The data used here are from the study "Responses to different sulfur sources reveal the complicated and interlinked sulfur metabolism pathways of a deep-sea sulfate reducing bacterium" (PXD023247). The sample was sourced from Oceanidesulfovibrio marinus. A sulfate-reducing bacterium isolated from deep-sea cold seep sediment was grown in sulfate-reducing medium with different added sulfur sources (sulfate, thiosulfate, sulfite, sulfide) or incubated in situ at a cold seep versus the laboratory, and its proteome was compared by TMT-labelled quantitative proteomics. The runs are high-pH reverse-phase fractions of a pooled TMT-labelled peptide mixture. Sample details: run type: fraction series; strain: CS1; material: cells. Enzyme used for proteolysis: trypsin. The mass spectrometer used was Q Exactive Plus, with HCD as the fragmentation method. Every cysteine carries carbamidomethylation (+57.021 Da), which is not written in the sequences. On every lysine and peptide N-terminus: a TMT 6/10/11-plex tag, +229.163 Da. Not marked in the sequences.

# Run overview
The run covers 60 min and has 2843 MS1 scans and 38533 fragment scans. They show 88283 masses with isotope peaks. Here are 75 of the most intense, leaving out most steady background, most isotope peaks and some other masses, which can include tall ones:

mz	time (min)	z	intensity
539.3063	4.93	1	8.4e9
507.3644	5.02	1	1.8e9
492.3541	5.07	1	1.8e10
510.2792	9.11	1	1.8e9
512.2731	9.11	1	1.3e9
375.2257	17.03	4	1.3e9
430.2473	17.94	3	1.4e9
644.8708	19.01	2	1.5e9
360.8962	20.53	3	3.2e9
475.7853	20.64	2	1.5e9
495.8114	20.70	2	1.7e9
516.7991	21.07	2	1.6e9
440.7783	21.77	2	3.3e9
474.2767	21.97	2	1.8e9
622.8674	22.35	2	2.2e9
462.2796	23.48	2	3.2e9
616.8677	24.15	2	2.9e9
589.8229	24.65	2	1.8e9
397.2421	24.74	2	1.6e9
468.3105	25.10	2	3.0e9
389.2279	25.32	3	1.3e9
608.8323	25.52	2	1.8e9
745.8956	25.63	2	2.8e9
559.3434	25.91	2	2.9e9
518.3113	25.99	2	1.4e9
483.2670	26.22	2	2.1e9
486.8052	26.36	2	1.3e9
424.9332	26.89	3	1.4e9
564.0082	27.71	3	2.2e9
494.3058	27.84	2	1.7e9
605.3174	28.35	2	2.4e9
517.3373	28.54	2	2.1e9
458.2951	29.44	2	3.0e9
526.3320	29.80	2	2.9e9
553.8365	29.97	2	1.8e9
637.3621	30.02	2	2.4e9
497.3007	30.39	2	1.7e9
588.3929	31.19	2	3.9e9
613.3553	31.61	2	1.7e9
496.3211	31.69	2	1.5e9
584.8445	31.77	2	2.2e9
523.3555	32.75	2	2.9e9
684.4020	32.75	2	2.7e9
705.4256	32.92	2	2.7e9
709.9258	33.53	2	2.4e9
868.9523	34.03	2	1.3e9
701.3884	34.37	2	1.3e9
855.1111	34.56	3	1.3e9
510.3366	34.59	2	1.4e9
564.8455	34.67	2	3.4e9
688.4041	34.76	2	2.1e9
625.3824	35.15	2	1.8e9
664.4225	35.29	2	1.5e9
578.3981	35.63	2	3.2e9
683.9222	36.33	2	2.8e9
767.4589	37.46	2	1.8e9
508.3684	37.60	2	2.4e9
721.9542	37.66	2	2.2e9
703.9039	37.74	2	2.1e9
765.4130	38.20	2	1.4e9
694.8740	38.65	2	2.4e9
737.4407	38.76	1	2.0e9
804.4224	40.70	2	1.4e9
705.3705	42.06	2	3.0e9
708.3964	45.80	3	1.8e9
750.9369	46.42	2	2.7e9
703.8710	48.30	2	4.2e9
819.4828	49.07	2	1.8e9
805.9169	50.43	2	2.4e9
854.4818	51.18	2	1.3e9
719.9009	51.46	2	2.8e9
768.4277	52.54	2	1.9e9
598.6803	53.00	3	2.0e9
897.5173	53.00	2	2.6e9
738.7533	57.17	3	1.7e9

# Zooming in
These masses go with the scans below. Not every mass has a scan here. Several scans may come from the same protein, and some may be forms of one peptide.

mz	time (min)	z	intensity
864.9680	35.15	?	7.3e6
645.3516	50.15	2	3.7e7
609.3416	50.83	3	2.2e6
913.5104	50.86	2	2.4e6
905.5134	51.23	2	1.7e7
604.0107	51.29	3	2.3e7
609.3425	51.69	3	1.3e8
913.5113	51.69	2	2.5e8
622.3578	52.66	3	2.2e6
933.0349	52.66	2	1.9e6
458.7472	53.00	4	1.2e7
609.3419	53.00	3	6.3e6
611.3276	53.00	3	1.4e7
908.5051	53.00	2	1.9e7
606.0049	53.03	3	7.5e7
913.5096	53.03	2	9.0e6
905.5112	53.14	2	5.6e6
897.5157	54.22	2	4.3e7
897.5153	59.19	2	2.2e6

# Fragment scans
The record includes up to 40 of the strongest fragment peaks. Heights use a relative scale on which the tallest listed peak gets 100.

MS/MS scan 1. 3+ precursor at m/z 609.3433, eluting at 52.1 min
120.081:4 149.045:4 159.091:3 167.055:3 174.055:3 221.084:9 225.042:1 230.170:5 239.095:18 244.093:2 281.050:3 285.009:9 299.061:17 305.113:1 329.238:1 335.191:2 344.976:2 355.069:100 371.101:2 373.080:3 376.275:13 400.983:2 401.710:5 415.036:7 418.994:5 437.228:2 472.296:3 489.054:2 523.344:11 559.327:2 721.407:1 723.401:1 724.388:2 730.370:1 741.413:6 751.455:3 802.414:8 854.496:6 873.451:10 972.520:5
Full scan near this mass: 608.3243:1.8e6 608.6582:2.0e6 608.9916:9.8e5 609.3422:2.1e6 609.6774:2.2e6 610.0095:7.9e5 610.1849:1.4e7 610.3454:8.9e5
Fragment matches: y1 +K 376.275; y2 +F 523.344; y3 +W[Dioxidation] 741.413; y4 +L 854.496; b2 +EL 472.296; b3 +S 559.327; b5 +QD 802.414; b6 +A 873.451; b7 +V 972.520; y3-H2O 723.401; y3-NH3 724.388; imm F 120.081; imm W 159.091; cleaved tag 230.170
Top hit: ELSQDAVLW[Dioxidation]FK - very likely
Protein: DUF4198 domain-containing protein (DQK91_18590, A0A6P1ZCS2)

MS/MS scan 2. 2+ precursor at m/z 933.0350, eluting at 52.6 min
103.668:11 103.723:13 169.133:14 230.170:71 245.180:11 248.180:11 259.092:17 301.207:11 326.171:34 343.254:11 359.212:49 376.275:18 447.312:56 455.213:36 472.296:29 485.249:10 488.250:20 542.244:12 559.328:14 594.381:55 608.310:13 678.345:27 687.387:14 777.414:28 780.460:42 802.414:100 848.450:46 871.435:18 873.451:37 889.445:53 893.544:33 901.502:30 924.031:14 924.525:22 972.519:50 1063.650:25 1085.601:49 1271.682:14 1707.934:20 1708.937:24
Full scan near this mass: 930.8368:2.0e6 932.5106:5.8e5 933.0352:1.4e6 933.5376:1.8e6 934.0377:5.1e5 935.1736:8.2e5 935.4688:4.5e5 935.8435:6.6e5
Relative to scan 1, the neutral mass is about 39.05 Da heavier. The peaks in common include that scan's b2, b3, b5, b6 and b7. Moved by the same mass: scan 1's y3 to 780.460 (y4 here), y4 to 893.544 (y5 here).
Fragment matches: y2 +KA 447.312; y3 +F 594.381; y4 +W 780.460; y5 +L 893.544; y7 +AV 1063.650; b1 +E 359.212; b2 +L 472.296; b3 +S 559.328; b4 +Q 687.387; b5 +D 802.414; b6 +A 873.451; b7 +V 972.519; b8 +L 1085.601; b9 +W 1271.682; prec-H2O++ 924.031; prec-NH3++ 924.525; cleaved tag 230.170
Top hit: ELSQDAVLWFKA - near certain
Protein: DUF4198 domain-containing protein (DQK91_18590, A0A6P1ZCS2)

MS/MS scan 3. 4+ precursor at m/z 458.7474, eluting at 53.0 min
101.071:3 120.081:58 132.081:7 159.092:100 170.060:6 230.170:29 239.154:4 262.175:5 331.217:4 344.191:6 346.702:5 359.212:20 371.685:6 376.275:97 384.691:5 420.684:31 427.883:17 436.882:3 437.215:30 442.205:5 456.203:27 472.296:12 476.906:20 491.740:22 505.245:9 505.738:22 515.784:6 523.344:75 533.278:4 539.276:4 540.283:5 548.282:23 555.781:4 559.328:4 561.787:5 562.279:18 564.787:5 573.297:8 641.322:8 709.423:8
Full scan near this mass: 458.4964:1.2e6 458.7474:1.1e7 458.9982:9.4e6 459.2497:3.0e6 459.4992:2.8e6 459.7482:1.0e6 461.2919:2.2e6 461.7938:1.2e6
Against scan 1, the neutral mass is about 5.95 Da heavier. Shared peaks include scan 1's b2, b3, y1 and y2.
Fragment matches: y1 +K 376.275; y2 +F 523.344; y2++ 262.175; y3 +W 709.423; y7++ 573.297; b1 +E 359.212; b2 +L 472.296; b3 +S 559.328; y3-NH3++ 346.702; y7-NH3++ 564.787; a1 331.217; imm Q 101.071; imm F 120.081; imm W 159.092; cleaved tag 230.170
Top hit: ELSQDAVLWFK with a calcium ion in place of two protons (+37.947 Da); the site is not settled - very likely
Protein: DUF4198 domain-containing protein (DQK91_18590, A0A6P1ZCS2)

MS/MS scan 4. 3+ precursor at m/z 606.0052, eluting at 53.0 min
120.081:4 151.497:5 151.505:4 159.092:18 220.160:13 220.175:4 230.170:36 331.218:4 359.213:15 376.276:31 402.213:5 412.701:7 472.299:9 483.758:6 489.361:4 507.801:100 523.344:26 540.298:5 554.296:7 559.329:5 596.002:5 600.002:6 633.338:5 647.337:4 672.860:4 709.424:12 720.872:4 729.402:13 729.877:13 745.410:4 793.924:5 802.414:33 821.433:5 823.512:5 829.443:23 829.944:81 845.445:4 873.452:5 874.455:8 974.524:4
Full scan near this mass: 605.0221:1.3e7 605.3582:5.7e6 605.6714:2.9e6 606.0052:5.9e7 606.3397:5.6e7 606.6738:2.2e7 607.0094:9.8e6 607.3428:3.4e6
Fragment matches: -
Top hit: unassigned

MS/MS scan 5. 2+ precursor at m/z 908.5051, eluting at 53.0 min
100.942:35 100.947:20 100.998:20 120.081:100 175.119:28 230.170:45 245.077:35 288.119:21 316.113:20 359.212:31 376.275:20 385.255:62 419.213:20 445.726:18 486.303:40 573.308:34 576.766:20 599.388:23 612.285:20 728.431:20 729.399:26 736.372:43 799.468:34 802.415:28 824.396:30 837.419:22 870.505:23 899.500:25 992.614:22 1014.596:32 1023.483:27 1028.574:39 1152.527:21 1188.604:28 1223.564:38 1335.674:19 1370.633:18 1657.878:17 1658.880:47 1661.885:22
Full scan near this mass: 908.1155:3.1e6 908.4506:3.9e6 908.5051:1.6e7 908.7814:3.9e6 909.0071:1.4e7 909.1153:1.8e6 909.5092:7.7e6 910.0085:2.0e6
Fragment matches: -
Top hit: no reliable match

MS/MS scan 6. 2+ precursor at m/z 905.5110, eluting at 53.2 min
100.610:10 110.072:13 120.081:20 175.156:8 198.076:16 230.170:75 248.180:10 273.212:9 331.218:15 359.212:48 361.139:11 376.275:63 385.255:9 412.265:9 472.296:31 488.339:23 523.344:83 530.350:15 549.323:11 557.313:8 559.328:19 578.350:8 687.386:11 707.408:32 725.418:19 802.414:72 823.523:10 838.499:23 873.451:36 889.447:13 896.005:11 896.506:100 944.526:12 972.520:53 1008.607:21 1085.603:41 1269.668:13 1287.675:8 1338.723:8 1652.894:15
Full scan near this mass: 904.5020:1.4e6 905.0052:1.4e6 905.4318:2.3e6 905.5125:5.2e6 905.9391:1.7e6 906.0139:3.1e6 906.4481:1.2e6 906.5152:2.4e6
Against scan 1, the neutral mass is about 16.00 Da lighter. Shared peaks include scan 1's b2, b3, b5, b6, b7, y1 and y2. Shifted by that mass: scan 1's y3 to 725.418, y4 to 838.499.
Fragment matches: y1 +K 376.275; y2 +F 523.344; y3 +W[Oxidation] 725.418; y4 +L 838.499; y6 +AV 1008.607; y9 +SQD 1338.723; b1 +E 359.212; b2 +L 472.296; b3 +S 559.328; b4 +Q 687.386; b5 +D 802.414; b6 +A 873.451; b7 +V 972.520; b8 +L 1085.603; b9 +W[Oxidation] 1287.675; y3-H2O 707.408; b9-H2O 1269.668; a1 331.218; a7 944.526; prec-H2O++ 896.506; imm F 120.081; cleaved tag 230.170
Top hit: ELSQDAVLW[Oxidation]FK - very likely
Protein: DUF4198 domain-containing protein (DQK91_18590, A0A6P1ZCS2)

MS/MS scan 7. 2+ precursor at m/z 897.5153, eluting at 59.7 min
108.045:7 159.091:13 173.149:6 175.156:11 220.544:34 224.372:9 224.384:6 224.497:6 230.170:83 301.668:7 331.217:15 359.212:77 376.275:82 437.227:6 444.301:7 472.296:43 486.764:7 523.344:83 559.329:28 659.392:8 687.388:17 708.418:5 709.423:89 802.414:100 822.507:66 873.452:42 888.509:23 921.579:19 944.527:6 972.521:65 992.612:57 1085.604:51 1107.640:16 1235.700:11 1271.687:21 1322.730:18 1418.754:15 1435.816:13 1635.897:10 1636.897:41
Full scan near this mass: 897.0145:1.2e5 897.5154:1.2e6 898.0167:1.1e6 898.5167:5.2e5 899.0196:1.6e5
Compared with scan 6, the neutral mass is about 15.99 Da lighter. Recurring here: scan 6's b3, b4, b5, b6, b7, b8, y1 and y2. Shifted by that mass: scan 6's b9 to 1271.687, y3 to 709.423, y4 to 822.507, y6 to 992.612, y9 to 1322.730.
Fragment matches: y1 +K 376.275; y2 +F 523.344; y3 +W 709.423; y4 +L 822.507; y5 +V 921.579; y6 +A 992.612; y7 +D 1107.640; y8 +Q 1235.700; y9 +S 1322.730; y10 +L 1435.816; b1 +E 359.212; b2 +L 472.296; b3 +S 559.329; b4 +Q 687.388; b5 +D 802.414; b6 +A 873.452; b7 +V 972.521; b8 +L 1085.604; b9 +W 1271.687; b10 +F 1418.754; a1 331.217; a2 444.301; a4 659.392; a7 944.527; prec-H2O++ 888.509; imm W 159.091; cleaved tag 230.170
Top hit: ELSQDAVLWFK - near certain
Protein: DUF4198 domain-containing protein (DQK91_18590, A0A6P1ZCS2)

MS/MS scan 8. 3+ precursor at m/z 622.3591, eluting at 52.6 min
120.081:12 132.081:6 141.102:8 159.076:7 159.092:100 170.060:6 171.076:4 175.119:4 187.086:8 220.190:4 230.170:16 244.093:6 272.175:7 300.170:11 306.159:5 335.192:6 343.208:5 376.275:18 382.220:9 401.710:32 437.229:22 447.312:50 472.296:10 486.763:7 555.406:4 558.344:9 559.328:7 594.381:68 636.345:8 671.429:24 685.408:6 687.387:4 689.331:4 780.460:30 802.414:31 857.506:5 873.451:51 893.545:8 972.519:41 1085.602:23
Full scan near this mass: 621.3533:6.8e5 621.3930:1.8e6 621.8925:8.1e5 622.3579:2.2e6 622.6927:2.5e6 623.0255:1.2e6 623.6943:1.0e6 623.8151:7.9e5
Same neutral mass as scan 2, at another charge and at about the same time. Shared peaks include that scan's b5, b6, b7, b8, y2, y3, y4 and y5.
Fragment matches: y2 +KA 447.312; y3 +F 594.381; y4 +W 780.460; y5 +L 893.545; b2 +EL 472.296; b3 +S 559.328; b4 +Q 687.387; b5 +D 802.414; b6 +A 873.451; b7 +V 972.519; b8 +L 1085.602; y4-NH3++ 382.220; QD internal 244.093; LW-CO internal 272.175; LW internal 300.170; imm F 120.081; imm W 159.092; cleaved tag 230.170
Top hit: ELSQDAVLWFKA - near certain
Protein: DUF4198 domain-containing protein (DQK91_18590, A0A6P1ZCS2)

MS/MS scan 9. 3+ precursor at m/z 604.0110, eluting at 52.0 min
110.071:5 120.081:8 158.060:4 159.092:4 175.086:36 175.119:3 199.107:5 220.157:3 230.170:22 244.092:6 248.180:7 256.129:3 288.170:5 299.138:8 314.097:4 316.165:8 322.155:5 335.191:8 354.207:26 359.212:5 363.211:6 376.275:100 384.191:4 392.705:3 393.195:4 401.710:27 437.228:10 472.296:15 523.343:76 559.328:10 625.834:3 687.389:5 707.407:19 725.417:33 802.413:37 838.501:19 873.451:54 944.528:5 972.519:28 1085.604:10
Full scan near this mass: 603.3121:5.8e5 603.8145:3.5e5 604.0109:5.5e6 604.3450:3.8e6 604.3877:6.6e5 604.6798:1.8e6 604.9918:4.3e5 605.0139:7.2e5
Same neutral mass as scan 6, in a different charge state. Recurring here: that scan's b5, b6, b7, b8, y1, y2, y3 and y4.
Fragment matches: y1 +K 376.275; y2 +F 523.343; y3 +W[Oxidation] 725.417; y3++ 363.211; y4 +L 838.501; b1 +E 359.212; b2 +L 472.296; b3 +S 559.328; b4 +Q 687.389; b5 +D 802.413; b6 +A 873.451; b7 +V 972.519; b8 +L 1085.604; y3-H2O 707.407; a7 944.528; QD internal 244.092; LW[Oxidation]-CO internal 288.170; LW[Oxidation] internal 316.165; imm F 120.081; imm W 159.092; cleaved tag 230.170
Top hit: ELSQDAVLW[Oxidation]FK - very likely
Protein: DUF4198 domain-containing protein (DQK91_18590, A0A6P1ZCS2)

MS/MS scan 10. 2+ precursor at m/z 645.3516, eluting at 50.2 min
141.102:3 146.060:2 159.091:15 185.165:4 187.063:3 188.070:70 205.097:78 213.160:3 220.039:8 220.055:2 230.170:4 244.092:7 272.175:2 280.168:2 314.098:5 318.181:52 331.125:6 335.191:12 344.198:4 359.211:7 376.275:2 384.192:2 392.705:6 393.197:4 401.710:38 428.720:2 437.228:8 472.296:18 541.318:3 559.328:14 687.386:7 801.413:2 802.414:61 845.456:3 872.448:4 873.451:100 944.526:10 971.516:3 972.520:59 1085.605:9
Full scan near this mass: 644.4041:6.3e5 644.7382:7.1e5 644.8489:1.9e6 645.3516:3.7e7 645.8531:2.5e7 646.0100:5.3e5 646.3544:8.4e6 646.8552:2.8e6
Against scan 7, this peptide measures about 504.33 Da lighter. Recurring here: that scan's b1, b2, b3, b4, b5, b6, b7 and b8. Moved by the same mass: scan 7's y3 to 205.097 (y1 here), y4 to 318.181 (y2 here).
Fragment matches: y1 +W 205.097; y2 +L 318.181; b1 +E 359.211; b2 +L 472.296; b3 +S 559.328; b4 +Q 687.386; b5 +D 802.414; b6 +A 873.451; b7 +V 972.520; b8 +L 1085.605; b3-H2O 541.318; a6 845.456; a7 944.526; VL-CO internal 185.165; VL internal 213.160; QD internal 244.092; SQD internal 331.125; imm W 159.091; cleaved tag 230.170
Top hit: ELSQDAVLW - near certain
Protein: DUF4198 domain-containing protein (DQK91_18590, A0A6P1ZCS2)

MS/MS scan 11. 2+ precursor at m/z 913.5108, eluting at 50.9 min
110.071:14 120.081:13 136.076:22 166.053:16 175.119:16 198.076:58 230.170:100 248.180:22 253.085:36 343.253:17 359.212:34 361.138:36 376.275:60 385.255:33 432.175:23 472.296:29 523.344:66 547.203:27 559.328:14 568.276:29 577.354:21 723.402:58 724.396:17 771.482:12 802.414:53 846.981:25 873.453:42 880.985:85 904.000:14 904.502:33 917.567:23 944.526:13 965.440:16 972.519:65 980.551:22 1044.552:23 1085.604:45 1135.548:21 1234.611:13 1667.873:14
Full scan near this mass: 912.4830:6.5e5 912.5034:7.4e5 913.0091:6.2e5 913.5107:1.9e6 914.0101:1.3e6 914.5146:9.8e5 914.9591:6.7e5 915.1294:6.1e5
Same neutral mass as scan 1, in a different charge state. Shared peaks include scan 1's b2, b3, b5, b6, b7, y1 and y2.
Fragment matches: y1 +K 376.275; y2 +F 523.344; b1 +E 359.212; b2 +L 472.296; b3 +S 559.328; b5 +QD 802.414; b6 +A 873.453; b7 +V 972.519; b8 +L 1085.604; y3-H2O 723.402; a7 944.526; prec-H2O++ 904.502; imm F 120.081; cleaved tag 230.170
Top hit: ELSQDAVLW[Dioxidation]FK - very likely
Protein: DUF4198 domain-containing protein (DQK91_18590, A0A6P1ZCS2)

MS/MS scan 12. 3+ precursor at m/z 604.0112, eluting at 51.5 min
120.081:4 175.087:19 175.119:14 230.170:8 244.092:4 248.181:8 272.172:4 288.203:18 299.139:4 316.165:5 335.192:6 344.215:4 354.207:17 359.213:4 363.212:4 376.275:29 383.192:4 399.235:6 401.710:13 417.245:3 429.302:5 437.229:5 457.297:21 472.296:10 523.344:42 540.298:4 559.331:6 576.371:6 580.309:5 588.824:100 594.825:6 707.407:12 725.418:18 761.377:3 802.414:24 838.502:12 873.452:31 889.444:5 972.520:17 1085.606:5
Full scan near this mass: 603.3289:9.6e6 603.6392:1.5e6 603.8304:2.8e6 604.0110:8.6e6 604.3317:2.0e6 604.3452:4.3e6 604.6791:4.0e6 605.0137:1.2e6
Same precursor as scan 9. Recurring here: scan 9's b6, b7, b8, y1, y2, y3, y3++ and y4.
Fragment matches: y1 +K 376.275; y2 +F 523.344; y3 +W[Oxidation] 725.418; y3++ 363.212; y4 +L 838.502; b1 +E 359.213; b2 +L 472.296; b3 +S 559.331; b5 +QD 802.414; b6 +A 873.452; b7 +V 972.520; b8 +L 1085.606; y3-H2O 707.407; QD internal 244.092; LW[Oxidation] internal 316.165; imm F 120.081; cleaved tag 230.170
Top hit: ELSQDAVLW[Oxidation]FK - very likely
Protein: DUF4198 domain-containing protein (DQK91_18590, A0A6P1ZCS2)

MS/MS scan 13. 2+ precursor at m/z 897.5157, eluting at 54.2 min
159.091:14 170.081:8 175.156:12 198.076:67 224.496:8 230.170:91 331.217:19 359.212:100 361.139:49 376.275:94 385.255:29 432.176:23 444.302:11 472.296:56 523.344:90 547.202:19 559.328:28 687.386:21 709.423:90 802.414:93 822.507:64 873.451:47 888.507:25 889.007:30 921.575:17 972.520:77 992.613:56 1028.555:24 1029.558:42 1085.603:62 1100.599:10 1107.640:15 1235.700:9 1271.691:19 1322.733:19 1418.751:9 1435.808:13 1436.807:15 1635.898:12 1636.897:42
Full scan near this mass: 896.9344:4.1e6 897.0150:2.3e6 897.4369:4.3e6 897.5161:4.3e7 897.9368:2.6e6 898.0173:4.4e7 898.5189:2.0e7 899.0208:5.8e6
The same precursor as scan 7, but 5 min earlier. The peaks in common include that scan's y3, y4, y5, y6, y7, y8, y9 and y10.
Fragment matches: y1 +K 376.275; y2 +F 523.344; y3 +W 709.423; y4 +L 822.507; y5 +V 921.575; y6 +A 992.613; y7 +D 1107.640; y8 +Q 1235.700; y9 +S 1322.733; y10 +L 1435.808; b1 +E 359.212; b2 +L 472.296; b3 +S 559.328; b4 +Q 687.386; b5 +D 802.414; b6 +A 873.451; b7 +V 972.520; b8 +L 1085.603; b9 +W 1271.691; b10 +F 1418.751; a1 331.217; a2 444.302; prec-H2O++ 888.507; prec-NH3++ 889.007; imm W 159.091; cleaved tag 230.170; y10 iso1 1436.807
Top hit: ELSQDAVLWFK - near certain
Protein: DUF4198 domain-containing protein (DQK91_18590, A0A6P1ZCS2)

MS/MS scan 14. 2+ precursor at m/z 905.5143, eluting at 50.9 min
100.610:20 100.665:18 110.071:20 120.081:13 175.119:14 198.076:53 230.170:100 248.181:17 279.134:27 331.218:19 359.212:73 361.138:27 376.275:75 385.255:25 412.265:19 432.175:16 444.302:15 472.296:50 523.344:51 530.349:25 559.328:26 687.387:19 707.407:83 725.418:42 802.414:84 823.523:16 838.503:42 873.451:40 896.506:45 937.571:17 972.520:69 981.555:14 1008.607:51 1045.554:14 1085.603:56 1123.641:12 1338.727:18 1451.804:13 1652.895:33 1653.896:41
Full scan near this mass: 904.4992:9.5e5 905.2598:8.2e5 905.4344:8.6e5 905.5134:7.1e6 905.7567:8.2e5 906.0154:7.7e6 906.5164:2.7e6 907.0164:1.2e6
The same neutral mass as scan 12, in a different charge state. The peaks in common include scan 12's b5, b6, b7, b8, y1, y2, y3 and y4.
Fragment matches: y1 +K 376.275; y2 +F 523.344; y3 +W[Oxidation] 725.418; y4 +L 838.503; y5 +V 937.571; y6 +A 1008.607; y7 +D 1123.641; y9 +SQ 1338.727; y10 +L 1451.804; b1 +E 359.212; b2 +L 472.296; b3 +S 559.328; b4 +Q 687.387; b5 +D 802.414; b6 +A 873.451; b7 +V 972.520; b8 +L 1085.603; y3-H2O 707.407; a1 331.218; a2 444.302; prec-H2O++ 896.506; imm F 120.081; cleaved tag 230.170
Top hit: ELSQDAVLW[Oxidation]FK - very likely
Protein: DUF4198 domain-containing protein (DQK91_18590, A0A6P1ZCS2)

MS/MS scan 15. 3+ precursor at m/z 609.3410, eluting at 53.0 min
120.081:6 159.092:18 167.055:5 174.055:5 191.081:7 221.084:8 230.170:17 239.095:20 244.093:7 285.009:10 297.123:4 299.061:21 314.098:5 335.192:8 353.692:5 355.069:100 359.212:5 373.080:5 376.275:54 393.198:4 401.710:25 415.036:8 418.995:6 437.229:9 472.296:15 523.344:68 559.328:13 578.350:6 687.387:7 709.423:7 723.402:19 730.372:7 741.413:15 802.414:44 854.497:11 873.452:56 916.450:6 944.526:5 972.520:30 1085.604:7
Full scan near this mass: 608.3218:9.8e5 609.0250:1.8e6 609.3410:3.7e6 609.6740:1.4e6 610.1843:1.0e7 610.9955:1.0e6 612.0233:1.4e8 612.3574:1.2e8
The same neutral mass as scan 11, at another charge, but 2 min later. The peaks in common include that scan's b2, b3, b5, b6, b7, b8, y1 and y2.
Fragment matches: y1 +K 376.275; y2 +F 523.344; y3 +W[Dioxidation] 741.413; y4 +L 854.497; b1 +E 359.212; b2 +L 472.296; b3 +S 559.328; b4 +Q 687.387; b5 +D 802.414; b6 +A 873.452; b7 +V 972.520; b8 +L 1085.604; y3-H2O 723.402; a7 944.526; QD internal 244.093; imm F 120.081; imm W 159.092; cleaved tag 230.170
Top hit: ELSQDAVLW[Dioxidation]FK - very likely
Protein: DUF4198 domain-containing protein (DQK91_18590, A0A6P1ZCS2)

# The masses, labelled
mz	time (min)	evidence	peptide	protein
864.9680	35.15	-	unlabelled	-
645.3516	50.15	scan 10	ELSQDAVLW	DUF4198 domain-containing protein (A0A6P1ZCS2)
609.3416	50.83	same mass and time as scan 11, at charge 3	ELSQDAVLW[Dioxidation]FK	DUF4198 domain-containing protein (A0A6P1ZCS2)
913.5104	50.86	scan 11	ELSQDAVLW[Dioxidation]FK	DUF4198 domain-containing protein (A0A6P1ZCS2)
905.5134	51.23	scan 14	ELSQDAVLW[Oxidation]FK	DUF4198 domain-containing protein (A0A6P1ZCS2)
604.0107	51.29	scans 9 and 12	ELSQDAVLW[Oxidation]FK	DUF4198 domain-containing protein (A0A6P1ZCS2)
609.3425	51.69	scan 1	ELSQDAVLW[Dioxidation]FK	DUF4198 domain-containing protein (A0A6P1ZCS2)
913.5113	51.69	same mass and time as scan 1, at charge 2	ELSQDAVLW[Dioxidation]FK	DUF4198 domain-containing protein (A0A6P1ZCS2)
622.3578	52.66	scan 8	ELSQDAVLWFKA	DUF4198 domain-containing protein (A0A6P1ZCS2)
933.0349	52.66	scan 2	ELSQDAVLWFKA	DUF4198 domain-containing protein (A0A6P1ZCS2)
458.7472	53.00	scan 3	ELSQDAVLWFK with a calcium ion in place of two protons (+37.947 Da) (unlocalised)	DUF4198 domain-containing protein (A0A6P1ZCS2)
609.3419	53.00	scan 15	ELSQDAVLW[Dioxidation]FK	DUF4198 domain-containing protein (A0A6P1ZCS2)
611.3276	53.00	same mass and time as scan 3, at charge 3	ELSQDAVLWFK and a calcium ion in place of two protons (+37.947 Da), position not fixed by the fragments	DUF4198 domain-containing protein (A0A6P1ZCS2)
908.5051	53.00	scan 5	unlabelled	-
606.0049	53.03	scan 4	unlabelled	-
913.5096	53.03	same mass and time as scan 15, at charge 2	ELSQDAVLW[Dioxidation]FK	DUF4198 domain-containing protein (A0A6P1ZCS2)
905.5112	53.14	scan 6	ELSQDAVLW[Oxidation]FK	DUF4198 domain-containing protein (A0A6P1ZCS2)
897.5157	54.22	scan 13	ELSQDAVLWFK	DUF4198 domain-containing protein (A0A6P1ZCS2)
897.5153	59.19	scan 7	ELSQDAVLWFK	DUF4198 domain-containing protein (A0A6P1ZCS2)

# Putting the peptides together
- Scans 1, 2, 3, 6, 7, 8, 9, 10, 11, 12, 13, 14 and 15: 3 peptides of DUF4198 domain-containing protein (DQK91_18590, A0A6P1ZCS2). These scans cover residues 258-269 of its 273 residues.